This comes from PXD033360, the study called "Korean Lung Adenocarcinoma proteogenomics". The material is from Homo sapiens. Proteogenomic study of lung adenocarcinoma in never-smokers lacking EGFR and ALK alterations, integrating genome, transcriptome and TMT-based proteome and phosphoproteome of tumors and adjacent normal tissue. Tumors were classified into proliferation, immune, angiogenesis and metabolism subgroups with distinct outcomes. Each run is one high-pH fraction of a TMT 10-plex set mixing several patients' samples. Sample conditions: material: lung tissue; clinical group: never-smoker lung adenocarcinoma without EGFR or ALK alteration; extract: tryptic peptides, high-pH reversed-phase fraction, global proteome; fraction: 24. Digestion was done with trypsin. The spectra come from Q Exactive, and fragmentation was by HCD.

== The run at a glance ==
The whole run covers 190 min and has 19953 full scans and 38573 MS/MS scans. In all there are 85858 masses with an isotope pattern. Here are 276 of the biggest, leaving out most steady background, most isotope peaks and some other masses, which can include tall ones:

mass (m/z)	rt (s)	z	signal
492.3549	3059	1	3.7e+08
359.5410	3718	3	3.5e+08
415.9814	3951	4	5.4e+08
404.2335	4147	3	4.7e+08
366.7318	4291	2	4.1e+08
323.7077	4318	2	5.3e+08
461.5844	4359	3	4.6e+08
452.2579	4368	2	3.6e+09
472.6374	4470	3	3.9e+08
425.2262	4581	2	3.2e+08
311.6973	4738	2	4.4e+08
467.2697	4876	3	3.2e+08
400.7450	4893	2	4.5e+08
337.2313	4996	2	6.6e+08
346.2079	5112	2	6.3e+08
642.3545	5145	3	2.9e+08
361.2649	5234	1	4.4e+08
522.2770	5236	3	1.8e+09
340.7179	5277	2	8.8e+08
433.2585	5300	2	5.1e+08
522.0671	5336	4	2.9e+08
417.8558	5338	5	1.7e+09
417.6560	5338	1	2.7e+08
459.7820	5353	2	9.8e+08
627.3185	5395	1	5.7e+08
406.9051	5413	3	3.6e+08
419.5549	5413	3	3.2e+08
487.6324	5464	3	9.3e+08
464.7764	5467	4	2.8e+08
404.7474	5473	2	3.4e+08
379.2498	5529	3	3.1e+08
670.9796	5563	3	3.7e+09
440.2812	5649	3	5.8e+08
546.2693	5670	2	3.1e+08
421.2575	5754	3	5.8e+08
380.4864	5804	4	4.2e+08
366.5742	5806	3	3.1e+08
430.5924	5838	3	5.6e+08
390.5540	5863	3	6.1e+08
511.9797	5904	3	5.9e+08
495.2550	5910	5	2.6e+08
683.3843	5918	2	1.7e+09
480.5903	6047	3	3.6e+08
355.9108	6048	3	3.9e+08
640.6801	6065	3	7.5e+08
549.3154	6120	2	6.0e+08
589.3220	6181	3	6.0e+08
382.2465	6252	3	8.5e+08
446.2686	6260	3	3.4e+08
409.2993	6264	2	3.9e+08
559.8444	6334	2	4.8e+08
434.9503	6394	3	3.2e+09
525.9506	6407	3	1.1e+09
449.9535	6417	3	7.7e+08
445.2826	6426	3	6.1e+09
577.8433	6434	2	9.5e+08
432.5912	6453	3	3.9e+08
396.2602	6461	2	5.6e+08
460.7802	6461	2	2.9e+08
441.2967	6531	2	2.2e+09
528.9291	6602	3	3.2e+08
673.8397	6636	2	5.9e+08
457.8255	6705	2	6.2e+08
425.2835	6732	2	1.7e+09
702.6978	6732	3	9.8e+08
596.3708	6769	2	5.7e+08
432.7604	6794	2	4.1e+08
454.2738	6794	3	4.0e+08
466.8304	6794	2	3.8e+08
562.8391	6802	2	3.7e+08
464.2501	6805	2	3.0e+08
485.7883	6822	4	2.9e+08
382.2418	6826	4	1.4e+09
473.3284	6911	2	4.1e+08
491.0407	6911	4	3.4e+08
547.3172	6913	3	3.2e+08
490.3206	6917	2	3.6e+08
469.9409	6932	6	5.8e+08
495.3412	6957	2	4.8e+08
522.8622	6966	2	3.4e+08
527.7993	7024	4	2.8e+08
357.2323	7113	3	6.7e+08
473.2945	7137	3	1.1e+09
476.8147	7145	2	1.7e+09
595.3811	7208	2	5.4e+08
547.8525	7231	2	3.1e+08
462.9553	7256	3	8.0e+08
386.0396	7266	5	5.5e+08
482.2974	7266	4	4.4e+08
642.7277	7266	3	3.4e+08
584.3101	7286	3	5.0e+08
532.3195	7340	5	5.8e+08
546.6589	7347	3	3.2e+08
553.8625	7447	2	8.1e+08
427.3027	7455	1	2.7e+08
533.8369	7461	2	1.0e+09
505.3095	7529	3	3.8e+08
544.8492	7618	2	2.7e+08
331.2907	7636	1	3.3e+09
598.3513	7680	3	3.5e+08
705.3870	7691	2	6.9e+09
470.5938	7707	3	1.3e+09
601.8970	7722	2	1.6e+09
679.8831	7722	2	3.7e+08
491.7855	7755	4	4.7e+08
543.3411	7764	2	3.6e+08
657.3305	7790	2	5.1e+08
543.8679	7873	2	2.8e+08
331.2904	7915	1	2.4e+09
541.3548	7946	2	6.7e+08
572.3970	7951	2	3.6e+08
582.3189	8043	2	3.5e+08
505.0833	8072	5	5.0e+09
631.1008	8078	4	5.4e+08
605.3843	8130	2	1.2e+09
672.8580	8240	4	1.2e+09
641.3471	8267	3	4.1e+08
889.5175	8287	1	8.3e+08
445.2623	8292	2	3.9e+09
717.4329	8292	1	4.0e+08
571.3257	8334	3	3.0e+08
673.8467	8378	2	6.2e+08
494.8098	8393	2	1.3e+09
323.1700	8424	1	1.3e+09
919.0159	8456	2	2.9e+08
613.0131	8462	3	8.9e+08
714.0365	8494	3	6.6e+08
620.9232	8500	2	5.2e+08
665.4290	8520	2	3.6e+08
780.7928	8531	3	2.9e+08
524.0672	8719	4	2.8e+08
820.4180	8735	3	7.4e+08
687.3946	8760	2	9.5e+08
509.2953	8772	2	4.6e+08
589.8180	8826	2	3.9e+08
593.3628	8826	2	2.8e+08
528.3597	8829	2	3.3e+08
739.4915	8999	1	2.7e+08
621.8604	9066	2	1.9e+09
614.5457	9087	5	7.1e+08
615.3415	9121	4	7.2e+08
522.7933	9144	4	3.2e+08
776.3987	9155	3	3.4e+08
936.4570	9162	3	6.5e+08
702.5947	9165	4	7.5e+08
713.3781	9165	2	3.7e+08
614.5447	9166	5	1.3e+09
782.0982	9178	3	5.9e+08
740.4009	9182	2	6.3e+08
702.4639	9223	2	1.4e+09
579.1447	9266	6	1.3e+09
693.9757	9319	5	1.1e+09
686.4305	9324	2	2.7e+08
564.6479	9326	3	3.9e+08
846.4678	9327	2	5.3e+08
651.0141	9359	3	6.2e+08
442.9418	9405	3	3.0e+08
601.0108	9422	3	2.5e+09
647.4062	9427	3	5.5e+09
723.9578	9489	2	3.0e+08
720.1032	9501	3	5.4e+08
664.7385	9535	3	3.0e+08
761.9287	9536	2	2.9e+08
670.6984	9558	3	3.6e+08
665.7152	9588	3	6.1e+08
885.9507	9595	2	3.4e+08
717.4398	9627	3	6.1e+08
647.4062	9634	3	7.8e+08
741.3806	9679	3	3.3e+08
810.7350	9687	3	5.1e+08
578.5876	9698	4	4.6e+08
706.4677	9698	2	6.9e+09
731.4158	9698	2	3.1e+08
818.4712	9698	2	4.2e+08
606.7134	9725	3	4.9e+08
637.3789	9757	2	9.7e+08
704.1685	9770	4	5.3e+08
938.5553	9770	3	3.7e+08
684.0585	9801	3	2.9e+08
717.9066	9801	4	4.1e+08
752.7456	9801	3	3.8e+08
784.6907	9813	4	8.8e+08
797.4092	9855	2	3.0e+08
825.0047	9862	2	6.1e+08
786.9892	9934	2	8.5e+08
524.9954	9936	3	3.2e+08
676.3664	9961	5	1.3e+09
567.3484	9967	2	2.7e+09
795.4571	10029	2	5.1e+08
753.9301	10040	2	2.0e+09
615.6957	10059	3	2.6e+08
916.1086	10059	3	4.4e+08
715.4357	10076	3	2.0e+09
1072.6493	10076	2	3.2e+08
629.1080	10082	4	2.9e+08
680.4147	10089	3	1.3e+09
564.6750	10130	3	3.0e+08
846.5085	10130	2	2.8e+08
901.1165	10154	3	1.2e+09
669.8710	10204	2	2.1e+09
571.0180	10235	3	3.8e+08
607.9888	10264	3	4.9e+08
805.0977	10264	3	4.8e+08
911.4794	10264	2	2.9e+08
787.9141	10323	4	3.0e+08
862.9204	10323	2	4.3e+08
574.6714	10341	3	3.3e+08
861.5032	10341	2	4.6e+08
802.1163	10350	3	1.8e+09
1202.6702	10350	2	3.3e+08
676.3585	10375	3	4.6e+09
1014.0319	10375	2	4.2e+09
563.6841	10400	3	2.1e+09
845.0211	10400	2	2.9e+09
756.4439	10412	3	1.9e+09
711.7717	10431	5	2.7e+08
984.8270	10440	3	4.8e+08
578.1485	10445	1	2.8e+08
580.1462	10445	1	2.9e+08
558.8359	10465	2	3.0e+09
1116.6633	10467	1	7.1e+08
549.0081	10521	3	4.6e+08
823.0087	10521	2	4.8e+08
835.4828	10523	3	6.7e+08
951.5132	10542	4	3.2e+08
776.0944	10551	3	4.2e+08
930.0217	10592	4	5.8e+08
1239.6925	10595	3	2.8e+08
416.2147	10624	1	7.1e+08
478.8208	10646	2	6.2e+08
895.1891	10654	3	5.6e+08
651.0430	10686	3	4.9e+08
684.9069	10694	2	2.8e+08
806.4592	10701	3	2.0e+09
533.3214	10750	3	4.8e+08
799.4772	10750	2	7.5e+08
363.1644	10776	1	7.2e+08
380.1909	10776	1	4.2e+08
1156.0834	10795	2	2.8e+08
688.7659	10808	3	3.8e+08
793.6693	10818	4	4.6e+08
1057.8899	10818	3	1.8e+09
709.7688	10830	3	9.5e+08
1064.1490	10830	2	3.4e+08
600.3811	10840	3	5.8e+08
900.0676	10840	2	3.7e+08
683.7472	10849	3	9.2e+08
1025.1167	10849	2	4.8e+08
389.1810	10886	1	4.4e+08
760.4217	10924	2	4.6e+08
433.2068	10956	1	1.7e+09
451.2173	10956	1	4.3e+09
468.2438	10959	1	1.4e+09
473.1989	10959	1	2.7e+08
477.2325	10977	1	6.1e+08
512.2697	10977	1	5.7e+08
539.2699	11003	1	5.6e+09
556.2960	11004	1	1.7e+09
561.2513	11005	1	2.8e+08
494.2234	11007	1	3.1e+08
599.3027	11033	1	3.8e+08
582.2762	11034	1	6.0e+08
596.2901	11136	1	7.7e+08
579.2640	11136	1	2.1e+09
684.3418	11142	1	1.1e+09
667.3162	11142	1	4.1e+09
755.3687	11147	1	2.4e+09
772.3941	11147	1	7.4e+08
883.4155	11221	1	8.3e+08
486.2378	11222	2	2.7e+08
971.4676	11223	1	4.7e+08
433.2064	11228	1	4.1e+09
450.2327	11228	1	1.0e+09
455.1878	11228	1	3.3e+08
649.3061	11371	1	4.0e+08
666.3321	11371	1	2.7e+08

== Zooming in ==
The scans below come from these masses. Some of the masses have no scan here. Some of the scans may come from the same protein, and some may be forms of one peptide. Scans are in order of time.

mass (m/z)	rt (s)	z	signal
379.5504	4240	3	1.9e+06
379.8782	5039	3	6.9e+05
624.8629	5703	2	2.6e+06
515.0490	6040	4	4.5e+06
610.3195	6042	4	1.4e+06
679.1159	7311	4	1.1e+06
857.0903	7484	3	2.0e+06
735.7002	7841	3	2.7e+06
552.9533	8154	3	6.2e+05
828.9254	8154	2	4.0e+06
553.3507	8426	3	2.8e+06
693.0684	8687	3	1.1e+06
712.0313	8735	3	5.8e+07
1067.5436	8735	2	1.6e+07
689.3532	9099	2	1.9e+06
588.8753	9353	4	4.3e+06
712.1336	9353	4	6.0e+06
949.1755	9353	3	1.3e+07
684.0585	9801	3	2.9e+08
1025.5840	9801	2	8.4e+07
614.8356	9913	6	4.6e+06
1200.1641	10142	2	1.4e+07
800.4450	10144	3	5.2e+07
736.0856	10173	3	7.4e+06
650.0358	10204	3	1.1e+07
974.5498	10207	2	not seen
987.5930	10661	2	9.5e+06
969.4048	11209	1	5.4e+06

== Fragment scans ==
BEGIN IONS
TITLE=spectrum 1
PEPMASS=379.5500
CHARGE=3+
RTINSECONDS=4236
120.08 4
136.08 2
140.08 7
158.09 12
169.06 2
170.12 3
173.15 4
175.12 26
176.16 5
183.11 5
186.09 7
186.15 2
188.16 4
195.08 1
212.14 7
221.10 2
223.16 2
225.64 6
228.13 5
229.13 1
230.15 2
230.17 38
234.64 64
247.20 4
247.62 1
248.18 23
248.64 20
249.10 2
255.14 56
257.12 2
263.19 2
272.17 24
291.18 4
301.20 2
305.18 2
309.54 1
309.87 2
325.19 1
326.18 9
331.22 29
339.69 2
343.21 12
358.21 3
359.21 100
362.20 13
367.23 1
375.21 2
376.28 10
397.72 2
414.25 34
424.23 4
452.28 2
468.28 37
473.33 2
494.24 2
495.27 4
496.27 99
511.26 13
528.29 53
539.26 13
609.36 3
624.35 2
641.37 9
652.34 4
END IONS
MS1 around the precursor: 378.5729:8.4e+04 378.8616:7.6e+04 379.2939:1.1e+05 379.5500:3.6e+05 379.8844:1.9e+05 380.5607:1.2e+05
Peak identities: y1 +R = 175.12, y2 +P = 272.17, y3 +A = 343.21, y4 +A = 414.25, y5 +N = 528.29, y6 +L = 641.37, b1 +(tmt)-E = 359.21, b2 +H = 496.27, b2++ = 248.64, b3 +L = 609.36, b3++ = 305.18, b4++ +N = 362.20, b5++ +A = 397.72, y1-NH3 = 158.09, y2-NH3 = 255.14, y3-NH3 = 326.18, y5-NH3 = 511.26, y6-NH3 = 624.35, b6-H2O++ = 424.23, a1 = 331.22, a2 = 468.28, NA internal = 186.09, LN internal = 228.13, NAA internal = 257.12, cleaved tag = 230.17
Plausible peptides: {"(tmt)-EHLNAAPR": "99%"}
Source protein: Origin recognition complex subunit 3 (ORC3, Q9UBD5)

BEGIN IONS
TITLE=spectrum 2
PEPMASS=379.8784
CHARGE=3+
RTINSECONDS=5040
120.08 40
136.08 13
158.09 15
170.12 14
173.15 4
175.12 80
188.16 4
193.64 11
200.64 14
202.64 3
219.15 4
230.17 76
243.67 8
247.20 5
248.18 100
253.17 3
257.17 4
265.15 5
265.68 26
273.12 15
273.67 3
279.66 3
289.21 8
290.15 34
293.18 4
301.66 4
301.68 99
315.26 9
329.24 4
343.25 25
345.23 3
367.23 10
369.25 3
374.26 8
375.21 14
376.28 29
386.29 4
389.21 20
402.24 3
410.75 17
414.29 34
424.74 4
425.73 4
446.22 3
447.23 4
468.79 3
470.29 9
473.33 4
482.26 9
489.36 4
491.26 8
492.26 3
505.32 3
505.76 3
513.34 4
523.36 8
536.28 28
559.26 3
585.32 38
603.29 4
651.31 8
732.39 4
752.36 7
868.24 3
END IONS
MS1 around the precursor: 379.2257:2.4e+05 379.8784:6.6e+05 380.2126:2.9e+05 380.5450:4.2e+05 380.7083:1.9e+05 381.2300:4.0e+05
Peak identities: y1 +R = 175.12, y2 +D = 290.15, y3 +V = 389.21, y4 +F = 536.28, y5 +D = 651.31, y6 +T = 752.36, b1++ +(tmt)-R = 193.64, b3++ +TD = 301.68, b4++ +F = 375.21, b5++ +V = 424.74, b6++ +D = 482.26, y1-NH3 = 158.09, y2-NH3 = 273.12, b2-NH3 = 470.29, b3-NH3 = 585.32, b4-NH3 = 732.39, F immonium = 120.08, cleaved tag = 230.17
Plausible peptides: {"(tmt)-RTDFVDR": "99%"}
Source protein: Sushi, nidogen and EGF-like domain-containing protein 1 (SNED1, Q8TER0)

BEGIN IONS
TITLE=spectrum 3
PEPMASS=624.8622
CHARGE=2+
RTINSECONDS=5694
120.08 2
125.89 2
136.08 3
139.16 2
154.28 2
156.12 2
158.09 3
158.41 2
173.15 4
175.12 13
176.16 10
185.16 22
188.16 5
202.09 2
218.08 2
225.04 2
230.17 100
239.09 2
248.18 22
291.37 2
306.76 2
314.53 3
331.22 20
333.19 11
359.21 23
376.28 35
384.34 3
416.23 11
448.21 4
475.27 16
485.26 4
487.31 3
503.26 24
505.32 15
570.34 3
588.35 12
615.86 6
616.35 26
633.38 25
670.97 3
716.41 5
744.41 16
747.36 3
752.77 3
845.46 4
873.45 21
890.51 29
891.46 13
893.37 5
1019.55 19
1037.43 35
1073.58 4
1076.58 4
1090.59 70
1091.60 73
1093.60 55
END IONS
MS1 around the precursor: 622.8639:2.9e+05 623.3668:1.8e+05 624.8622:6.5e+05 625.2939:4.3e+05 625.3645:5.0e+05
Peak identities: y1 +K(tmt) = 376.28, y2 +E = 505.32, y3 +Q = 633.38, b1 +(tmt)-T = 331.22, b3 +DG = 503.26, b4 +L = 616.35, b5 +Q = 744.41, b6 +E = 873.45, y2-H2O = 487.31, b3-H2O = 485.26, a3 = 475.27, a4 = 588.35, a5 = 716.41, a6 = 845.46, prec-H2O++ = 615.86, cleaved tag = 230.17
Plausible peptides: {"(tmt)-TDGLQEK(tmt)": "75%"}
Source protein: Ankyrin repeat domain-containing protein 11 (ANKRD11, Q6UB99), if the peptide is right

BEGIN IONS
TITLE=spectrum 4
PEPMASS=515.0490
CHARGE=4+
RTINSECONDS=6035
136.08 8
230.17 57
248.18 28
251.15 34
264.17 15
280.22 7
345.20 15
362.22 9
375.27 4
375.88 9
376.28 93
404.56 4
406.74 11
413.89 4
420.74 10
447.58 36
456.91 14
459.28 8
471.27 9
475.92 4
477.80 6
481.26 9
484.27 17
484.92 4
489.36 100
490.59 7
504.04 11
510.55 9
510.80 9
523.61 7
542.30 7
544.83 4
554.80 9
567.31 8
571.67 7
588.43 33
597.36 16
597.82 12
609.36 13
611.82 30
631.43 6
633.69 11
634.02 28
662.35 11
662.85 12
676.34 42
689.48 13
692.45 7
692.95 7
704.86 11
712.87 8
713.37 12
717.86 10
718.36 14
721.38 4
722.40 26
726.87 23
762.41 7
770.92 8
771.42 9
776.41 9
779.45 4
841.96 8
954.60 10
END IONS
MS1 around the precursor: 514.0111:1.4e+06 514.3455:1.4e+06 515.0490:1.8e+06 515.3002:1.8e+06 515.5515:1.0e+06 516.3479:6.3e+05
Peak identities: y1 +K(tmt) = 376.28, y2 +L = 489.36, y3 +V = 588.43, y4 +T = 689.48, y7++ +RNE = 544.83, y8++ +E = 609.36, y10++ +PE = 722.40, y12+++ +RI = 571.67, b1 +(tmt)-D = 345.20, b2++ +R = 251.15, b5++ +IPE = 420.74, b7+++ +ER = 375.88, b8+++ +N = 413.89, b9+++ +E = 456.91, b10+++ +T = 490.59, b11+++ +V = 523.61, b2-NH3 = 484.27, b3-NH3 = 597.36, b7-NH3++ = 554.80, b8-NH3++ = 611.82, b9-NH3++ = 676.34, b10-NH3++ = 726.87, b11-NH3++ = 776.41, prec-H2O++++ = 510.55, prec-NH3++++ = 510.80, cleaved tag = 230.17
Plausible peptides: {"(tmt)-DRIPEERNETVLK(tmt)": "99%"}
Source protein: Exocyst complex component 6 (EXOC6, Q8TAG9)

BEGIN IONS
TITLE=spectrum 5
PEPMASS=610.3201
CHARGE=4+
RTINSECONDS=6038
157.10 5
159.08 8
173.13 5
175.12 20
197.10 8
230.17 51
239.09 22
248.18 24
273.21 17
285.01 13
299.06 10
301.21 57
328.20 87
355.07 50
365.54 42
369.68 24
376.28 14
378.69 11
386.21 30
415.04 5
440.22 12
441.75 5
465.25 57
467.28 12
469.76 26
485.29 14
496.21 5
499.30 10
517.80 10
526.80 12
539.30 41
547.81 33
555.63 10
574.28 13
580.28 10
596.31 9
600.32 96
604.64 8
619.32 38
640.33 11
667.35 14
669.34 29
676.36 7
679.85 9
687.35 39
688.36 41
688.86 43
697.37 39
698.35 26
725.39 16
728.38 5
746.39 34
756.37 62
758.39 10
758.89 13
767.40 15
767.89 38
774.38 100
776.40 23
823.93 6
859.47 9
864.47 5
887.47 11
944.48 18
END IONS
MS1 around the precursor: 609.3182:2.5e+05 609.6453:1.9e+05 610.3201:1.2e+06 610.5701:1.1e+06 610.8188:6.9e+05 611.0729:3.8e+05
Peak identities: y1 +R = 175.12, y4 +GPG = 386.21, y6++ +LR = 328.20, y10++ = 547.81, y10+++ = 365.54, y13++ +PSD = 697.37, y13+++ = 465.25, y15++ +GT = 776.40, y16+++ +L = 555.63, b1 +(tmt)-A = 301.21, b3 +PS = 485.29, b4 +D = 600.32, b5 +S = 687.35, b6 +S = 774.38, b7 +L = 887.47, b8 +G = 944.48, y8-NH3 = 864.47, y10-NH3++ = 539.30, y11-H2O++ = 596.31, y12-NH3++ = 640.33, y13-H2O++ = 688.36, y13-NH3++ = 688.86, y15-H2O++ = 767.40, y15-NH3++ = 767.89, y16-H2O++ = 823.93, b3-H2O = 467.28, b5-H2O = 669.34, b6-H2O = 756.37, a1 = 273.21, a6 = 746.39, a7 = 859.47, GT internal = 159.08, GRPE internal = 440.22, cleaved tag = 230.17
Plausible peptides: {"(tmt)-APSDSSLGTPSDGRPELRGPGR": "99%"}
Source protein: Cdc42-interacting protein 4 (TRIP10, Q15642)

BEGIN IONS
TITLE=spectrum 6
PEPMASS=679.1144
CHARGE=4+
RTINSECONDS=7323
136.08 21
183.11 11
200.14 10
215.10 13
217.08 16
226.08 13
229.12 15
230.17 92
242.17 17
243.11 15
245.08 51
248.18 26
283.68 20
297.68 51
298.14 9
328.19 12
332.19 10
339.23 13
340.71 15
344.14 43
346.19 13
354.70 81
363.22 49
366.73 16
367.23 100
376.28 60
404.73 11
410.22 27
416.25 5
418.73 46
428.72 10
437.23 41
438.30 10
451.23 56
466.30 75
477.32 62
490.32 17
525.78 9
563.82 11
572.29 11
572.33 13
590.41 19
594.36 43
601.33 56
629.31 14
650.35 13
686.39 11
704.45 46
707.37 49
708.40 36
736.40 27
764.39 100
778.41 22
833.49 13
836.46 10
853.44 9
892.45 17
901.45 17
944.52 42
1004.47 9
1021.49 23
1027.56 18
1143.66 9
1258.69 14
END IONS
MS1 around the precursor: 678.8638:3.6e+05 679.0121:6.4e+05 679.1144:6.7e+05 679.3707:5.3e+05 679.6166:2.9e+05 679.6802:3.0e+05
Peak identities: y1 +K(tmt) = 376.28, y2 +T = 477.32, y3 +I = 590.41, y4 +N = 704.45, y5 +E = 833.49, b1 +(tmt)-H = 367.23, b2 +V = 466.30, b3 +Q = 594.36, b3++ = 297.68, b4 +N = 708.40, b4++ = 354.70, b5 +Q = 836.46, b5++ = 418.73, b7++ +VD = 525.78, y6-NH3 = 944.52, y8-CH4SO = 1143.66, y9-CH4SO = 1258.69, b4-NH3++ = 346.19, b5-NH3++ = 410.22, a1 = 339.23, a2 = 438.30, VD internal = 215.10, DE-CO internal = 217.08, EV internal = 229.12, QN internal = 243.11, DE internal = 245.08, VID internal = 328.19, VDE internal = 344.14, cleaved tag = 230.17
Plausible peptides: {"(tmt)-HVQNQVDEVIDVM(ox)QENITK(tmt)": "99%"}
Source protein: Vesicle-associated membrane protein 4 (VAMP4, O75379)

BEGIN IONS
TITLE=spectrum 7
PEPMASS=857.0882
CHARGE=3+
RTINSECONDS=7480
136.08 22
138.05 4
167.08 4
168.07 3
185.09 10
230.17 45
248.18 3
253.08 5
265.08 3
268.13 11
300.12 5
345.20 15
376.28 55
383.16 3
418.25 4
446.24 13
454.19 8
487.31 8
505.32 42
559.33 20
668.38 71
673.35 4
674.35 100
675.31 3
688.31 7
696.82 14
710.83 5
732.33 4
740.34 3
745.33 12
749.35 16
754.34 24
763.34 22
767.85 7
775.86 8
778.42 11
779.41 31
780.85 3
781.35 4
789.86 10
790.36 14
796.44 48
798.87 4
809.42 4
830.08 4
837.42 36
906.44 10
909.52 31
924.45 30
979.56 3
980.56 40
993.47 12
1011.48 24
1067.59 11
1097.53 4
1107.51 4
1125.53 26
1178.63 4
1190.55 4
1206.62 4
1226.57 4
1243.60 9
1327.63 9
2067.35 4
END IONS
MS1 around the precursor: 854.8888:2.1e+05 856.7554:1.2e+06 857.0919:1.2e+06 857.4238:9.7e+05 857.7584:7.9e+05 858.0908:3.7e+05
Peak identities: y1 +K(tmt) = 376.28, y2 +E = 505.32, y3 +Y = 668.38, y4 +Q = 796.44, y5 +L = 909.52, y6 +A = 980.56, y7 +S = 1067.59, b1 +(tmt)-D = 345.20, b2 +T = 446.24, b3 +L = 559.33, b4 +D = 674.35, b5 +Y = 837.42, b6 +S = 924.45, b7 +S = 1011.48, b8 +N = 1125.53, b9 +T = 1226.57, y2-H2O = 487.31, y4-H2O = 778.42, y4-NH3 = 779.41, y8-H2O = 1178.63, b6-H2O = 906.44, b7-H2O = 993.47, b8-H2O = 1107.51, a2 = 418.25, a5 = 809.42, a8 = 1097.53, Y immonium = 136.08, cleaved tag = 230.17
Plausible peptides: {"(tmt)-DTLDYSSNTM(ox)ESALQYEK(tmt)": "99%"}
Source protein: Cysteine--tRNA ligase, cytoplasmic (CARS1, P49589)

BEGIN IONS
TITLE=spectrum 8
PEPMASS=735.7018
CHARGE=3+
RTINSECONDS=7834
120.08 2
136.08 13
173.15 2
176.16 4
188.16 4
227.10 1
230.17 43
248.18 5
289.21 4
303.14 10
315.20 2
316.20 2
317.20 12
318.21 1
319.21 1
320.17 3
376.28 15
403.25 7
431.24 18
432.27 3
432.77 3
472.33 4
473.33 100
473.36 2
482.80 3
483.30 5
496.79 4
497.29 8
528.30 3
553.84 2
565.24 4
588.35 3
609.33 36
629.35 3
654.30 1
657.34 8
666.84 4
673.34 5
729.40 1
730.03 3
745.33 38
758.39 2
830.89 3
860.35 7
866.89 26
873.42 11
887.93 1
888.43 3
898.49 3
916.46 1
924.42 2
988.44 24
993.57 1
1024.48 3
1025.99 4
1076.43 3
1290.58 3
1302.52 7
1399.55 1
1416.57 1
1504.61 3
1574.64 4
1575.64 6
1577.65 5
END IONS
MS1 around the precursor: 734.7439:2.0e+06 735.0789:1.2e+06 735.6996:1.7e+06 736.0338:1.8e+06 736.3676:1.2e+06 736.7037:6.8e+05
Peak identities: y1 +K(tmt) = 376.28, y2 +P = 473.33, y3 +D = 588.35, y5 +YF = 898.49, y7++ +YR = 609.33, y8++ +D = 666.84, y12++ = 887.93, b1 +(tmt)-S = 317.20, b2 +N = 431.24, b3 +P = 528.30, b4 +E = 657.34, b5 +T = 758.39, b6 +D = 873.42, b7 +D = 988.44, b9++ +YR = 654.30, b12++ +YFD = 866.89, y11-NH3++ = 830.89, b9-NH3 = 1290.58, a1 = 289.21, a2 = 403.25, a4 = 629.35, prec-NH3+++ = 730.03, PE internal = 227.10, YR internal = 320.17, F immonium = 120.08, Y immonium = 136.08, cleaved tag = 230.17
Plausible peptides: {"(tmt)-SNPETDDYRYFDPK(tmt)": "99%"}
Source protein: Sec1 family domain-containing protein 1 (SCFD1, Q8WVM8)

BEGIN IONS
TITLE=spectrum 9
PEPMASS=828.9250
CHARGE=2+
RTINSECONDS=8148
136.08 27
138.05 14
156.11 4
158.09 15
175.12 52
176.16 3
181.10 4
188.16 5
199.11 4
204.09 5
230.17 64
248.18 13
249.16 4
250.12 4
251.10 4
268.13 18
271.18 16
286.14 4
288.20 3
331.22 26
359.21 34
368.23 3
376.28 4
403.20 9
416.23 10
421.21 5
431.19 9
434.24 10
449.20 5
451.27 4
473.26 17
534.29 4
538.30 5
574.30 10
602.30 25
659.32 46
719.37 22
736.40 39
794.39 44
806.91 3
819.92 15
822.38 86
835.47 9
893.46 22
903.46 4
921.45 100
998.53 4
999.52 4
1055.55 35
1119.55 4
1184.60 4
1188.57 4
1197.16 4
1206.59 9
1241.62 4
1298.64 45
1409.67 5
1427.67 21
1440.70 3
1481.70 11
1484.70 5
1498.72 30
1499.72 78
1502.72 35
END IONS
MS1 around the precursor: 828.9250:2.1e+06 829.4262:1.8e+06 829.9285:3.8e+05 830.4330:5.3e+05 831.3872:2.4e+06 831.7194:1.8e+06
Peak identities: y1 +R = 175.12, y2 +L = 288.20, y3 +Y = 451.27, y4 +S = 538.30, y6 +PT = 736.40, y7 +V = 835.47, y8 +Y = 998.53, y9 +G = 1055.55, y10 +E = 1184.60, y11 +G = 1241.62, y12 +G = 1298.64, b1 +(tmt)-E = 359.21, b2 +G = 416.23, b3 +G = 473.26, b4 +E = 602.30, b5 +G = 659.32, b6 +Y = 822.38, b7 +V = 921.45, b9 +PT = 1119.55, b10 +S = 1206.59, y1-NH3 = 158.09, y2-NH3 = 271.18, y3-NH3 = 434.24, y6-NH3 = 719.37, b10-H2O = 1188.57, a1 = 331.22, a4 = 574.30, a6 = 794.39, a7 = 893.46, prec-H2O++ = 819.92, PT-H2O internal = 181.10, PT internal = 199.11, SY internal = 251.10, PTS-H2O internal = 268.13, PTS internal = 286.14, EGYV internal = 449.20, Y immonium = 136.08, cleaved tag = 230.17
Plausible peptides: {"(tmt)-EGGEGYVPTSYLR": "99%"}
Source protein: Cdc42-interacting protein 4 (TRIP10, Q15642)

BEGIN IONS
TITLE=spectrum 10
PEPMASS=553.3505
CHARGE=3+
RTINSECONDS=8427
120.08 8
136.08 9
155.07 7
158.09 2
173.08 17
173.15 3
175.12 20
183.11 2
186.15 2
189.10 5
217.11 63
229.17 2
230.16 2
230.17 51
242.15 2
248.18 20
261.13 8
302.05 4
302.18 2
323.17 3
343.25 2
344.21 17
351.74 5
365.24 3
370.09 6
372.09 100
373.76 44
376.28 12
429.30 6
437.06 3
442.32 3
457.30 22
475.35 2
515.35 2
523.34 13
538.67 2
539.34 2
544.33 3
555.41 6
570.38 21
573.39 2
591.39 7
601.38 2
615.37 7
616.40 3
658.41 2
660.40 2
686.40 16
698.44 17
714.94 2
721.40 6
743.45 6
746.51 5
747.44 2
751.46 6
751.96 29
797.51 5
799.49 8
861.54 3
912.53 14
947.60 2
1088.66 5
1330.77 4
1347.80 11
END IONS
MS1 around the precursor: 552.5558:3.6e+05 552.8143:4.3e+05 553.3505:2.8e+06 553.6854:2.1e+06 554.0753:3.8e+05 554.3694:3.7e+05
Peak identities: y1 +R = 175.12, y4 +LTK(tmt) = 746.51, y4++ = 373.76, y5 +D = 861.54, y7 +QV = 1088.66, y8++ +L = 601.38, b1 +(tmt)-N = 344.21, b2 +L = 457.30, b3 +L = 570.38, b4 +Q = 698.44, b5 +V = 797.51, b6 +D = 912.53, y1-NH3 = 158.09, y2-NH3 = 515.35, y3-NH3 = 616.40, y4-NH3++ = 365.24, a2 = 429.30, cleaved tag = 230.17
Plausible peptides: {"(tmt)-NLLQVDLTK(tmt)R": "99%"}
Source protein: cAMP-dependent protein kinase catalytic subunit alpha (PRKACA, P17612) (or a close relative)

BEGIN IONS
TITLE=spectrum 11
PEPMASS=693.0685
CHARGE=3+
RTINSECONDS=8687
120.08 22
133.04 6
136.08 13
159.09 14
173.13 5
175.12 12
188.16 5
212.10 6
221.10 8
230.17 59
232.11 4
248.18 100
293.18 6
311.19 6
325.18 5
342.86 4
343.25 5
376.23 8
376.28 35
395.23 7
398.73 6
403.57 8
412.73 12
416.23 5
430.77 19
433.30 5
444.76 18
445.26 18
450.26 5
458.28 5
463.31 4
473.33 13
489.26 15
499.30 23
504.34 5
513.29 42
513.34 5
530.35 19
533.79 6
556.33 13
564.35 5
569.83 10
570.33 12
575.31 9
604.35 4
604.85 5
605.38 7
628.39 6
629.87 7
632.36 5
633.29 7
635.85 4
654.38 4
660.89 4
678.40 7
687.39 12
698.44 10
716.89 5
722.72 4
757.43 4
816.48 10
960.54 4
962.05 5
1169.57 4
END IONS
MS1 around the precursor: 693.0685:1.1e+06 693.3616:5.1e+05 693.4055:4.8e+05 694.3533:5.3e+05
Peak identities: y1 +K(tmt) = 376.28, y2 +G = 433.30, y3 +P = 530.35, y5 +PA = 698.44, b1 +(tmt)-L = 343.25, b2 +D = 458.28, b4 +QT = 687.39, b5++ +H = 412.73, b7++ +LE = 533.79, b8-H2O++ = 575.31, cleaved tag = 230.17
Plausible peptides: {"(tmt)-LDQTHLETVIPAPGK(tmt)": "75%"}
Source protein: DNA/RNA-binding protein KIN17 (KIN, O60870), if the peptide is right

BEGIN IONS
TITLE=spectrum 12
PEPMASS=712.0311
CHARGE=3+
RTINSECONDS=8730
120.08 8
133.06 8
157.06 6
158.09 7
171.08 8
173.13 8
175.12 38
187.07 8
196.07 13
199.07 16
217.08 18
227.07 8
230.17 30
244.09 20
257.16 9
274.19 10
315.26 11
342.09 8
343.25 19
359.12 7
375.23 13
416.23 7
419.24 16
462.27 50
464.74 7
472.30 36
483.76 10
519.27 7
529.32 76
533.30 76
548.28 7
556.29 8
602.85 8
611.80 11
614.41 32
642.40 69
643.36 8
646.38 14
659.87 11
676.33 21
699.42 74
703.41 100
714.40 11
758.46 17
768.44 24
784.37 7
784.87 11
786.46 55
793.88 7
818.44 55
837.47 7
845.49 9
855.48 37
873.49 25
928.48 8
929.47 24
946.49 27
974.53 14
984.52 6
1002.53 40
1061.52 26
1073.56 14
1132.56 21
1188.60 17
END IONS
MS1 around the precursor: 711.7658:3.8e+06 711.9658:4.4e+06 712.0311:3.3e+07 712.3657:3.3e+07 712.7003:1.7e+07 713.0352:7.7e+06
Peak identities: y1 +R = 175.12, y2 +V = 274.19, y3 +T = 375.23, y4 +S = 462.27, y5 +A = 533.30, y6 +L = 646.38, y7 +G = 703.41, y8 +D = 818.44, y9 +Q = 946.49, y10 +D = 1061.52, y11 +A = 1132.56, b1 +(tmt)-L = 343.25, b2 +E = 472.30, b3 +G = 529.32, b4 +L = 642.40, b5 +G = 699.42, b6 +S = 786.46, b7 +S = 873.49, b8 +E = 1002.53, b9 +A = 1073.56, b10 +D = 1188.60, y1-NH3 = 158.09, y2-NH3 = 257.16, y9-H2O = 928.48, y9-NH3 = 929.47, y9-H2O++ = 464.74, b6-H2O = 768.44, b7-H2O = 855.48, b8-H2O = 984.52, a1 = 315.26, a4 = 614.41, a6 = 758.46, a7 = 845.49, a8 = 974.53, EG internal = 187.07, SE-H2O internal = 199.07, SE internal = 217.08, DQ internal = 244.09, DQD internal = 359.12, cleaved tag = 230.17
Plausible peptides: {"(tmt)-LEGLGSSEADQDGLASTVR": "99%"}
Source protein: Cytoskeleton-associated protein 4 (CKAP4, Q07065)

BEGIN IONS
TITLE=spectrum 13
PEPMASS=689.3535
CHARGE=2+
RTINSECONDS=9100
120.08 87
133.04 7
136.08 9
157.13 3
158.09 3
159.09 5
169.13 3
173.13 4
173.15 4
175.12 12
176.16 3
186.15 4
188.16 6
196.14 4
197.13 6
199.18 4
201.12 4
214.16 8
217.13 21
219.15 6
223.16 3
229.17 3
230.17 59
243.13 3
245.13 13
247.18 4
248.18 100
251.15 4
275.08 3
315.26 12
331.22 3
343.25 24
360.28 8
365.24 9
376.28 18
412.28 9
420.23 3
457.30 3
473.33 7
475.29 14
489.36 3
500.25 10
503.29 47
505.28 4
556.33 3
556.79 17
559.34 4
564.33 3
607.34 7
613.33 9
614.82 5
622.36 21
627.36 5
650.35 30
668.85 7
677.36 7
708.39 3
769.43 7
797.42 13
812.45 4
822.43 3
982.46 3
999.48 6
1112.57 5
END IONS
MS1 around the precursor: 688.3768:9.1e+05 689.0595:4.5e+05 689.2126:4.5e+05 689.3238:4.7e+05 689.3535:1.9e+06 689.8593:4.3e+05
Peak identities: none made
Plausible peptides: no reliable match

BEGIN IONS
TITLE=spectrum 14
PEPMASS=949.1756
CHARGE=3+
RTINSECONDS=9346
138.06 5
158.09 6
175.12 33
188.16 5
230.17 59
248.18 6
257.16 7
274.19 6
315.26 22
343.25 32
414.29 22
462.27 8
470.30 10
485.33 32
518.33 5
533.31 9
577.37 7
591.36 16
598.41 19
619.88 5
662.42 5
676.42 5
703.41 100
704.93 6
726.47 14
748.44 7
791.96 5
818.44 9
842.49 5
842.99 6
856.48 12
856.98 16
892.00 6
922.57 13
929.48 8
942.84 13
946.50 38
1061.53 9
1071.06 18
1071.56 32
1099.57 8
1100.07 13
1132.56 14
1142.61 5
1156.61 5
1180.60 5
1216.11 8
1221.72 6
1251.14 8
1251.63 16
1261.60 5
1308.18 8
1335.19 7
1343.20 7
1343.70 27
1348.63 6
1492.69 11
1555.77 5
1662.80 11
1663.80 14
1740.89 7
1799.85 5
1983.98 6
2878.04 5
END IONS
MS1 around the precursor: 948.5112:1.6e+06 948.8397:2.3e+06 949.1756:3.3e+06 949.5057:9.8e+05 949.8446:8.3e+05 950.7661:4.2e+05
Peak identities: y1 +R = 175.12, y2 +V = 274.19, y4 +ST = 462.27, y5 +A = 533.31, y7 +GL = 703.41, y8 +D = 818.44, y9 +Q = 946.50, y10 +D = 1061.53, y11 +A = 1132.56, y12 +E = 1261.60, y13 +S = 1348.63, y15 +GS = 1492.69, y17 +GL = 1662.80, y25++ = 1251.14, b1 +(tmt)-L = 343.25, b2 +A = 414.29, b3 +A = 485.33, b4 +L = 598.41, b5 +Q = 726.47, b7++ +GR = 470.30, b9++ +LE = 591.36, b10++ +G = 619.88, b11++ +L = 676.42, b12++ +G = 704.93, b13++ +S = 748.44, b14++ +S = 791.96, b15++ +E = 856.48, b16++ +A = 892.00, b19++ +DQD = 1071.06, b20++ +G = 1099.57, b25++ = 1335.19, y1-NH3 = 158.09, y2-NH3 = 257.16, b7-NH3 = 922.57, b8-NH3++ = 518.33, b10-NH3 = 1221.72, a1 = 315.26, prec-NH3+++ = 942.84, cleaved tag = 230.17, b15++ isotope = 856.98, b19++ isotope = 1071.56, b20++ isotope = 1100.07, y25++ isotope = 1251.63, y17 isotope = 1663.80
Plausible peptides: {"(tmt)-LAALQGRLEGLGSSEADQDGLASTVR selected as M+2": "99%"}
Source protein: Cytoskeleton-associated protein 4 (CKAP4, Q07065)

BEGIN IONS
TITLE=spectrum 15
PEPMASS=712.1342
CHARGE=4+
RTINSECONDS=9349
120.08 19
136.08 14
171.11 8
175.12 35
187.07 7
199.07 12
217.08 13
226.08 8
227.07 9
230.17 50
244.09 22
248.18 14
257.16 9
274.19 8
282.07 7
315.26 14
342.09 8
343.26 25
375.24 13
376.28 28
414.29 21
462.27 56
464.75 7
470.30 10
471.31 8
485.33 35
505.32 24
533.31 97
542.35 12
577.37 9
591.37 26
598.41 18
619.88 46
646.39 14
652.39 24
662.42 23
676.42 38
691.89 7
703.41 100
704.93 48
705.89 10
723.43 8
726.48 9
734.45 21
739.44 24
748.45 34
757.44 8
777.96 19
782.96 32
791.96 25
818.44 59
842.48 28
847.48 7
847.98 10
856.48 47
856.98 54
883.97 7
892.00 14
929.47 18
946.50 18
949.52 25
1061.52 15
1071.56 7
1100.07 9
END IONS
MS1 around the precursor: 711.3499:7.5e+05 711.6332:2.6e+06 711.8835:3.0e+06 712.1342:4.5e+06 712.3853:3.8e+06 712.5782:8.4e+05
Peak identities: y1 +R = 175.12, y2 +V = 274.19, y3 +T = 375.24, y4 +S = 462.27, y5 +A = 533.31, y6 +L = 646.39, y7 +G = 703.41, y8 +D = 818.44, y9 +Q = 946.50, y10 +D = 1061.52, b1 +(tmt)-L = 343.26, b2 +A = 414.29, b3 +A = 485.33, b4 +L = 598.41, b5 +Q = 726.48, b7++ +GR = 470.30, b9++ +LE = 591.37, b10++ +G = 619.88, b11++ +L = 676.42, b12++ +G = 704.93, b13++ +S = 748.45, b14++ +S = 791.96, b15++ +E = 856.48, b16++ +A = 892.00, b17++ +D = 949.52, y2-NH3 = 257.16, y9-NH3 = 929.47, y9-H2O++ = 464.75, b13-H2O++ = 739.44, b14-H2O++ = 782.96, b15-H2O++ = 847.48, a1 = 315.26, GL internal = 171.11, EG internal = 187.07, SE-H2O internal = 199.07, SE internal = 217.08, DQ internal = 244.09, cleaved tag = 230.17, b15-H2O++ isotope = 847.98, b15++ isotope = 856.98
Plausible peptides: {"(tmt)-LAALQGRLEGLGSSEADQDGLASTVR selected as M+2": "99%"}
Source protein: Cytoskeleton-associated protein 4 (CKAP4, Q07065)

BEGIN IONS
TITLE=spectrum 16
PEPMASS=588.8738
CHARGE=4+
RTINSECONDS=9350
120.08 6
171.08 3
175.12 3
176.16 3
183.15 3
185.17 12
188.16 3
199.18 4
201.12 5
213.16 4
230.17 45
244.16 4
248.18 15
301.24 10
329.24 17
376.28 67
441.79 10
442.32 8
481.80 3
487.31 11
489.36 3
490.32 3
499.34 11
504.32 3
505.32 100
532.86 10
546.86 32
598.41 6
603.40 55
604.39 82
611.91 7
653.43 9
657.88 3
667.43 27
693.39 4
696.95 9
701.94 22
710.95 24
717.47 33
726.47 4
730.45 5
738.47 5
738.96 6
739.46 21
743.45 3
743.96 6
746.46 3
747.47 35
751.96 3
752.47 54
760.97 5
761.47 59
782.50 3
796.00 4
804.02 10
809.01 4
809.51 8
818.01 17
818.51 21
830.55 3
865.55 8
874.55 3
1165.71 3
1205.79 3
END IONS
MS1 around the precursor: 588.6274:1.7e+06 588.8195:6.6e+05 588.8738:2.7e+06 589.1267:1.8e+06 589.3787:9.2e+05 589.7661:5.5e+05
Peak identities: y1 +K(tmt) = 376.28, y2 +E = 505.32, y3 +V = 604.39, y4 +I = 717.47, y5 +I = 830.55, b1 +(tmt)-V = 329.24, b2 +L = 442.32, b3 +G = 499.34, b4 +V = 598.41, b5 +Q = 726.47, b6++ +R = 441.79, b7++ +P = 490.32, b8++ +L = 546.86, b9 +L = 1205.79, b9++ = 603.40, b10++ +Q = 667.43, b11++ +S = 710.95, b12++ +T = 761.47, b13++ +I = 818.01, b14++ +I = 874.55, y2-H2O = 487.31, y2-H2O++ = 244.16, b6-NH3 = 865.55, b7-NH3++ = 481.80, b11-H2O++ = 701.94, b12-H2O++ = 752.47, b13-H2O++ = 809.01, a1 = 301.24, IV-CO internal = 185.17, IV internal = 213.16, cleaved tag = 230.17, b13-H2O++ isotope = 809.51, b13++ isotope = 818.51
Plausible peptides: {"(tmt)-VLGVQRPLLQSTIIVEK(tmt) selected as M+1": "99%"}
Source protein: Exocyst complex component 4 (EXOC4, Q96A65)

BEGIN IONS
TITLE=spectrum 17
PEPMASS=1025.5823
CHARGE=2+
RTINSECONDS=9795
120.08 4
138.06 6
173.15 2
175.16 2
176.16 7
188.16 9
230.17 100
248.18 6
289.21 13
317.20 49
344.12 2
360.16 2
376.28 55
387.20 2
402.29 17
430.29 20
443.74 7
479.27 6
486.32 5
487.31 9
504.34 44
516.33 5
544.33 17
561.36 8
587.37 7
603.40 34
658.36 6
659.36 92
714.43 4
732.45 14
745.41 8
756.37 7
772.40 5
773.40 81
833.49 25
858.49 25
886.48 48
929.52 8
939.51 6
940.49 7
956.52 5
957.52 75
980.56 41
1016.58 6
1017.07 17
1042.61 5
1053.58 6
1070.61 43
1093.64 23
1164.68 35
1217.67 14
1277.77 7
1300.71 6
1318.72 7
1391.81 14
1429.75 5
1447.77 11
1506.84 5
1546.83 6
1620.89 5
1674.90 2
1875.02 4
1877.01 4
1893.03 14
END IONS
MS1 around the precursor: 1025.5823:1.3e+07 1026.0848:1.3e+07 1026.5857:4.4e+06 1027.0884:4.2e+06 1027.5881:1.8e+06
Peak identities: y1 +K(tmt) = 376.28, y2 +Q = 504.34, y3 +V = 603.40, y4 +E = 732.45, y5 +T = 833.49, y6 +F = 980.56, y7 +I = 1093.64, y8 +A = 1164.68, y9 +I = 1277.77, y10 +N = 1391.81, y11 +D = 1506.84, y12 +N = 1620.89, b1 +(tmt)-S = 317.20, b2 +I = 430.29, b3 +N = 544.33, b4 +D = 659.36, b5 +N = 773.40, b6 +I = 886.48, b7 +A = 957.52, b8 +I = 1070.61, b9 +F = 1217.67, b10 +T = 1318.72, b11 +E = 1447.77, b12 +V = 1546.83, b13 +Q = 1674.90, y2-H2O = 486.32, y2-NH3 = 487.31, y4-H2O = 714.43, y11-NH3++ = 745.41, y13-H2O++ = 858.49, b5-NH3 = 756.37, b7-H2O = 939.51, b7-NH3 = 940.49, b8-NH3 = 1053.58, b10-H2O = 1300.71, b11-H2O = 1429.75, a1 = 289.21, a2 = 402.29, a3 = 516.33, a7 = 929.52, a8 = 1042.61, prec-H2O++ = 1016.58, prec-NH3++ = 1017.07, NDN internal = 344.12, F immonium = 120.08, cleaved tag = 230.17
Plausible peptides: {"(tmt)-SINDNIAIFTEVQK(tmt)": "99%"}
Source protein: Cytoskeleton-associated protein 4 (CKAP4, Q07065)

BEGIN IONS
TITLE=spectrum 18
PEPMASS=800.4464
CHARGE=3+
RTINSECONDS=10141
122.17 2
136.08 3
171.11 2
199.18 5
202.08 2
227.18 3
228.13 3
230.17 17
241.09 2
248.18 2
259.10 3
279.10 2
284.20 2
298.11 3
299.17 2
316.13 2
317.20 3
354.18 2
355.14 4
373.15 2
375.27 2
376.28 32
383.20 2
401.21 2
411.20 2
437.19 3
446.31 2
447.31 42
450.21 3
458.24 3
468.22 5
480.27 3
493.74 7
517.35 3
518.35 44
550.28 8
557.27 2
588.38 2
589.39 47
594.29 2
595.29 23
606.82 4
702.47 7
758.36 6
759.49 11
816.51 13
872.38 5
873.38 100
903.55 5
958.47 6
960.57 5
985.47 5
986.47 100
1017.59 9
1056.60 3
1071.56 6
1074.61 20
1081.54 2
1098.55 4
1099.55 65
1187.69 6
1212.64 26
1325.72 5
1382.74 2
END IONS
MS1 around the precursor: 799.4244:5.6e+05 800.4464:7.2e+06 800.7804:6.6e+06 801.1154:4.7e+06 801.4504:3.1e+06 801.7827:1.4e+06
Peak identities: y1 +K(tmt) = 376.28, y2 +A = 447.31, y3 +A = 518.35, y4 +A = 589.39, y5 +L = 702.47, y6 +G = 759.49, y7 +G = 816.51, y8 +S = 903.55, y9 +G = 960.57, y10 +G = 1017.59, y11 +G = 1074.61, y12 +I = 1187.69, b1 +(tmt)-S = 317.20, b2 +Y = 480.27, b3 +D = 595.29, b4 +Y = 758.36, b5 +D = 873.38, b6 +L = 986.47, b7 +I = 1099.55, b8 +I = 1212.64, b9 +I = 1325.72, b10 +G = 1382.74, y11-H2O = 1056.60, b7-H2O = 1081.54, a6 = 958.47, a7 = 1071.56, IG internal = 171.11, LI-CO internal = 199.18, GGS internal = 202.08, LI internal = 227.18, IGG internal = 228.13, GGGS internal = 259.10, YD internal = 279.10, IIG internal = 284.20, GGLA internal = 299.17, Y immonium = 136.08, cleaved tag = 230.17
Plausible peptides: {"(tmt)-SYDYDLIIIGGGSGGLAAAK(tmt)": "99%"}
Source protein: Thioredoxin reductase 1, cytoplasmic (TXNRD1, Q16881)

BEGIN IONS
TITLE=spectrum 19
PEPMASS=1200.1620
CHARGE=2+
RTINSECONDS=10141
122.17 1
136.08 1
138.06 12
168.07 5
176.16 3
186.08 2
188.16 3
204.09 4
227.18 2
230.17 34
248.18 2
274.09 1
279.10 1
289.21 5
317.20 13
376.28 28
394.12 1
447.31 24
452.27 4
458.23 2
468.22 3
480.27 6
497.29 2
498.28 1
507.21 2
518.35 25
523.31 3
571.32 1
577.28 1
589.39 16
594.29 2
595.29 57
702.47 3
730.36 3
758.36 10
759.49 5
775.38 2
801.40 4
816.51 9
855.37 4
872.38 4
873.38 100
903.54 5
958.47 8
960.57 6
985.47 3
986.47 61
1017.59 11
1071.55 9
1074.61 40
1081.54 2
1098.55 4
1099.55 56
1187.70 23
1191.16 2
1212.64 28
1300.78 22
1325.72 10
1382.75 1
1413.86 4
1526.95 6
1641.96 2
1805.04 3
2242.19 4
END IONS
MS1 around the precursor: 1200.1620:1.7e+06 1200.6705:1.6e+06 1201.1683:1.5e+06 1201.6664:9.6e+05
The same neutral mass as scan 18, at another charge and at about the same time. Shared peaks include that scan's y5, y6, y7, y8, y9, y10, y11 and y12.
Peak identities: y1 +K(tmt) = 376.28, y2 +A = 447.31, y3 +A = 518.35, y4 +A = 589.39, y5 +L = 702.47, y6 +G = 759.49, y7 +G = 816.51, y8 +S = 903.54, y9 +G = 960.57, y10 +G = 1017.59, y11 +G = 1074.61, y12 +I = 1187.70, y13 +I = 1300.78, y14 +I = 1413.86, y15 +L = 1526.95, y16 +D = 1641.96, y17 +Y = 1805.04, b1 +(tmt)-S = 317.20, b2 +Y = 480.27, b3 +D = 595.29, b4 +Y = 758.36, b5 +D = 873.38, b6 +L = 986.47, b7 +I = 1099.55, b8 +I = 1212.64, b9 +I = 1325.72, b10 +G = 1382.75, b3-H2O = 577.28, b5-H2O = 855.37, b7-H2O = 1081.54, a1 = 289.21, a2 = 452.27, a4 = 730.36, a6 = 958.47, a7 = 1071.55, prec-H2O++ = 1191.16, LI internal = 227.18, YD internal = 279.10, DYD internal = 394.12, DYDL internal = 507.21, Y immonium = 136.08, cleaved tag = 230.17
Plausible peptides: {"(tmt)-SYDYDLIIIGGGSGGLAAAK(tmt)": "99%"}
Source protein: Thioredoxin reductase 1, cytoplasmic (TXNRD1, Q16881)

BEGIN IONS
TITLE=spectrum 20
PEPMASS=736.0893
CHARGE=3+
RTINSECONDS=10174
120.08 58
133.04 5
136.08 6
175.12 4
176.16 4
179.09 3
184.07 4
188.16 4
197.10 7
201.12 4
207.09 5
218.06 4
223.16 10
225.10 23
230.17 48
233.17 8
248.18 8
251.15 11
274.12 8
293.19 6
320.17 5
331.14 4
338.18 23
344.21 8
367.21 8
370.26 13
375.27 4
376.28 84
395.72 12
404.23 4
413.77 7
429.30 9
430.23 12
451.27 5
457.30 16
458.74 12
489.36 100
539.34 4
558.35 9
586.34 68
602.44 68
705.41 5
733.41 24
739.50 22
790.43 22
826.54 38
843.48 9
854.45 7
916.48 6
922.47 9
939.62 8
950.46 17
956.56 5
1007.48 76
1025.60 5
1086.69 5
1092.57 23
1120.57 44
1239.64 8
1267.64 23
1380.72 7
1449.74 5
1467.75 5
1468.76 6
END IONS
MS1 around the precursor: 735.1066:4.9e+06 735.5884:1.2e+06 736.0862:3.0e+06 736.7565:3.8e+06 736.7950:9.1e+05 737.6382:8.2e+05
Peak identities: y1 +K(tmt) = 376.28, y2 +I = 489.36, y3 +L = 602.44, y4 +H = 739.50, y4++ = 370.26, y5 +S = 826.54, y5++ = 413.77, y6 +I = 939.62, y7 +F = 1086.69, b2 +(tmt)-GG = 344.21, b3 +L = 457.30, b4 +E = 586.34, b5 +F = 733.41, b6 +G = 790.43, b7 +C(cam) = 950.46, b8 +G = 1007.48, b9 +L = 1120.57, b10 +F = 1267.64, b11 +I = 1380.72, b12 +S = 1467.75, b12-H2O = 1449.74, a3 = 429.30, a4 = 558.35, a5 = 705.41, a7 = 922.47, a9 = 1092.57, a10 = 1239.64, SH-CO internal = 197.10, IS internal = 201.12, SH-H2O internal = 207.09, GC(cam) internal = 218.06, HL-CO internal = 223.16, SH internal = 225.10, HL internal = 251.15, ISH-H2O internal = 320.17, C(cam)GL internal = 331.14, ISH internal = 338.18, ISHL internal = 451.27, F immonium = 120.08, C(cam) immonium = 133.04, cleaved tag = 230.17, b12 isotope = 1468.76
Plausible peptides: {"(tmt)-GGLEFGC(cam)GLFISHLIK(tmt)": "99%"}
Source protein: Harmonin (USH1C, Q9Y6N9)

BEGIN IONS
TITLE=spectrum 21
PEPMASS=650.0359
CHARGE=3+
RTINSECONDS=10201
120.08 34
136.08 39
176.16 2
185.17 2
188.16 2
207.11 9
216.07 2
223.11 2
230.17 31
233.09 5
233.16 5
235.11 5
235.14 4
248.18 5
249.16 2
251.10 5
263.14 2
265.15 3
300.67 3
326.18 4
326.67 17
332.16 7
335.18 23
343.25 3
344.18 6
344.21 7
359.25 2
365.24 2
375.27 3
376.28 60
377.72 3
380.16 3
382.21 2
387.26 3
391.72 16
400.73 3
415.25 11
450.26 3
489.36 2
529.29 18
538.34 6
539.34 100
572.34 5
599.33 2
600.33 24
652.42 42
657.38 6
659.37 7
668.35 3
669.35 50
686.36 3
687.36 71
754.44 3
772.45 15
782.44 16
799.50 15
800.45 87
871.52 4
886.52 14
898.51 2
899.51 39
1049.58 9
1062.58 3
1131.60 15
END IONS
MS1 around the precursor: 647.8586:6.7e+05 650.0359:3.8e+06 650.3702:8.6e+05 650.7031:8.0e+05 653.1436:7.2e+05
Peak identities: y1 +K(tmt) = 376.28, y2 +Y = 539.34, y3 +L = 652.42, y4 +F = 799.50, y5 +S = 886.52, y6 +Y = 1049.58, b1 +(tmt)-N = 344.21, b2 +A = 415.25, b3 +N = 529.29, b4 +A = 600.33, b5 +S = 687.36, b6 +L = 800.45, b7 +V = 899.51, b8 +Y = 1062.58, y1-NH3 = 359.25, b5-H2O = 669.35, b6-H2O = 782.44, b9-H2O = 1131.60, a2 = 387.26, a4 = 572.34, a5 = 659.37, a6 = 772.45, a7 = 871.52, SF-CO internal = 207.11, YS-CO internal = 223.11, YS-H2O internal = 233.09, SF internal = 235.11, VY-CO internal = 235.14, YS internal = 251.10, VY internal = 263.14, F immonium = 120.08, Y immonium = 136.08, cleaved tag = 230.17
Plausible peptides: {"(tmt)-NANASLVYSFLYK(tmt)": "99%"}
Source protein: AP-1 complex subunit mu-2 (AP1M2, Q9Y6Q5)

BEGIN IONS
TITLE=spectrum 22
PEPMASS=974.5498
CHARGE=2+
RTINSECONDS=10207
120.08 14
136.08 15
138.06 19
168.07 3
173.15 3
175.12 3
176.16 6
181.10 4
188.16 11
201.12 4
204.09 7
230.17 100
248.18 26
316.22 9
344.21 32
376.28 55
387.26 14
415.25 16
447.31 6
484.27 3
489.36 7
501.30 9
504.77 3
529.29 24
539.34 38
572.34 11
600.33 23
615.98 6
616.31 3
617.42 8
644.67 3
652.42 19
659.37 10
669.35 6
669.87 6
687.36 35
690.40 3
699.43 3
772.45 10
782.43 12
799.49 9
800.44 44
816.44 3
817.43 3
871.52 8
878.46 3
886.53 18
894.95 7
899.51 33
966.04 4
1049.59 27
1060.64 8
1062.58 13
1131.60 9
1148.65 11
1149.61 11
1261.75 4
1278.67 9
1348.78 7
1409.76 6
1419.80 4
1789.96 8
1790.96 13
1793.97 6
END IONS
Same neutral mass as scan 21, in a different charge state and at about the same time. The peaks in common include scan 21's b7, b8, y1, y2, y3, y4, y5 and y6.
Peak identities: y1 +K(tmt) = 376.28, y2 +Y = 539.34, y3 +L = 652.42, y4 +F = 799.49, y5 +S = 886.53, y6 +Y = 1049.59, y7 +V = 1148.65, y8 +L = 1261.75, y9 +S = 1348.78, y10 +A = 1419.80, b1 +(tmt)-N = 344.21, b2 +A = 415.25, b3 +N = 529.29, b4 +A = 600.33, b5 +S = 687.36, b6 +L = 800.44, b7 +V = 899.51, b8 +Y = 1062.58, b9 +S = 1149.61, b11 +FL = 1409.76, b5-H2O = 669.35, b6-H2O = 782.43, b9-H2O = 1131.60, b10-H2O = 1278.67, a1 = 316.22, a2 = 387.26, a3 = 501.30, a4 = 572.34, a5 = 659.37, a6 = 772.45, a7 = 871.52, prec-NH3++ = 966.04, SL internal = 201.12, F immonium = 120.08, Y immonium = 136.08, cleaved tag = 230.17
Plausible peptides: {"(tmt)-NANASLVYSFLYK(tmt)": "99%"}
Source protein: AP-1 complex subunit mu-2 (AP1M2, Q9Y6Q5)

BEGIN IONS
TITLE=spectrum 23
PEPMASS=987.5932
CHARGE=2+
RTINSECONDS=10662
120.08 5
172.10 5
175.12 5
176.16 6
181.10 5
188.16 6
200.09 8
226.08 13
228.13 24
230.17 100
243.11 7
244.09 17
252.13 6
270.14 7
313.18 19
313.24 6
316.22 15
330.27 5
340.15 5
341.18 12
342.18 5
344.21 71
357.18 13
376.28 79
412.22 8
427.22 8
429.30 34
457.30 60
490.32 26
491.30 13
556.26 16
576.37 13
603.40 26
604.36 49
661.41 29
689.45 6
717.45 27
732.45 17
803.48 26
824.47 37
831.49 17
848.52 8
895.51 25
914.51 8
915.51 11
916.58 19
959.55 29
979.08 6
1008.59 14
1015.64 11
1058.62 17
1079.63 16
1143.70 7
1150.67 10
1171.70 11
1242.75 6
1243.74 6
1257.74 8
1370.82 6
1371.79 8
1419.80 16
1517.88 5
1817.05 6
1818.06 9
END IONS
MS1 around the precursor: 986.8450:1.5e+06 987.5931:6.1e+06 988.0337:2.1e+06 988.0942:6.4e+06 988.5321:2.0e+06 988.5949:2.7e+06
Peak identities: y1 +K(tmt) = 376.28, y2 +N = 490.32, y3 +I = 603.40, y4 +E = 732.45, y5 +A = 803.48, y7 +VL = 1015.64, y8 +Q = 1143.70, y9 +N = 1257.74, y10 +L = 1370.82, y11 +F = 1517.88, b1 +(tmt)-N = 344.21, b2 +I = 457.30, b3 +F = 604.36, b4 +L = 717.45, b5 +N = 831.49, b6 +Q = 959.55, b7 +V = 1058.62, b8 +L = 1171.70, b9 +A = 1242.75, b10 +E = 1371.79, a1 = 316.22, a2 = 429.30, a3 = 576.37, a4 = 689.45, prec-NH3++ = 979.08, LN internal = 228.13, NQ internal = 243.11, NQV internal = 342.18, EIN internal = 357.18, F immonium = 120.08, cleaved tag = 230.17, b9 isotope = 1243.74
Plausible peptides: {"(tmt)-NIFLNQVLAEINK(tmt)": "99%"}
Source protein: Exocyst complex component 4 (EXOC4, Q96A65)

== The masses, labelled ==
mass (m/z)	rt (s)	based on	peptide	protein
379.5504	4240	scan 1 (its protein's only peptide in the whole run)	(tmt)-EHLNAAPR	ORC3 (rests on one peptide)
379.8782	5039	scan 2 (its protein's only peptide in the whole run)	(tmt)-RTDFVDR	SNED1 (rests on one peptide)
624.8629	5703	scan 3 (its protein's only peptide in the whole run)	(tmt)-TDGLQEK(tmt) (uncertain)	ANKRD11, if the peptide is right (rests on one peptide)
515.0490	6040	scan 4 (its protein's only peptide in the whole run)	(tmt)-DRIPEERNETVLK(tmt)	EXOC6 (rests on one peptide)
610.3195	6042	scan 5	(tmt)-APSDSSLGTPSDGRPELRGPGR	TRIP10
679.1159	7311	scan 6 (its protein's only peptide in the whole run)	(tmt)-HVQNQVDEVIDVM(ox)QENITK(tmt)	VAMP4 (rests on one peptide)
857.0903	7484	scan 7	(tmt)-DTLDYSSNTM(ox)ESALQYEK(tmt)	CARS1
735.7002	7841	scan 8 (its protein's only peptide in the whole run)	(tmt)-SNPETDDYRYFDPK(tmt)	SCFD1 (rests on one peptide)
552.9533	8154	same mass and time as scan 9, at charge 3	(tmt)-EGGEGYVPTSYLR	TRIP10
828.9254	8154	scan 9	(tmt)-EGGEGYVPTSYLR	TRIP10
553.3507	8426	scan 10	(tmt)-NLLQVDLTK(tmt)R	PRKACA (or a close relative)
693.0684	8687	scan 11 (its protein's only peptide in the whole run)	(tmt)-LDQTHLETVIPAPGK(tmt) (uncertain)	KIN, if the peptide is right (rests on one peptide)
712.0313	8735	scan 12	(tmt)-LEGLGSSEADQDGLASTVR	CKAP4
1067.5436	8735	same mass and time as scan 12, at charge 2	(tmt)-LEGLGSSEADQDGLASTVR	CKAP4
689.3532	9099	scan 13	unassigned	-
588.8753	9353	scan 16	(tmt)-VLGVQRPLLQSTIIVEK(tmt) selected as M+1	EXOC4
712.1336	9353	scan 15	(tmt)-LAALQGRLEGLGSSEADQDGLASTVR selected as M+2	CKAP4
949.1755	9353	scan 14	(tmt)-LAALQGRLEGLGSSEADQDGLASTVR selected as M+2	CKAP4
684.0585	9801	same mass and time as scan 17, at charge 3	(tmt)-SINDNIAIFTEVQK(tmt)	CKAP4
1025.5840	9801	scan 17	(tmt)-SINDNIAIFTEVQK(tmt)	CKAP4
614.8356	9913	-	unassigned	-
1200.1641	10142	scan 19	(tmt)-SYDYDLIIIGGGSGGLAAAK(tmt)	TXNRD1
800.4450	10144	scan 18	(tmt)-SYDYDLIIIGGGSGGLAAAK(tmt)	TXNRD1
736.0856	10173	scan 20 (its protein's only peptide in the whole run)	(tmt)-GGLEFGC(cam)GLFISHLIK(tmt)	USH1C (rests on one peptide)
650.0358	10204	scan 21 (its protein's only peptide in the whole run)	(tmt)-NANASLVYSFLYK(tmt)	AP1M2 (rests on one peptide)
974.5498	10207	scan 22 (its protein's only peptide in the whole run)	(tmt)-NANASLVYSFLYK(tmt)	AP1M2 (rests on one peptide)
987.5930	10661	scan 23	(tmt)-NIFLNQVLAEINK(tmt)	EXOC4
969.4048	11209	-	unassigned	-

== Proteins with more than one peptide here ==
- Scans 5 and 9: 2 peptides of Cdc42-interacting protein 4 (TRIP10, Q15642). These scans cover residues 294-315 and 585-597 of its 601 residues.
- Scans 12, 14, 15 and 17: 3 peptides of Cytoskeleton-associated protein 4 (CKAP4, Q07065). These scans cover residues 247-260 and 448-473 of its 602 residues.
- Scans 16 and 23: 2 peptides of Exocyst complex component 4 (EXOC4, Q96A65). These scans cover residues 534-546 and 569-585 of its 974 residues.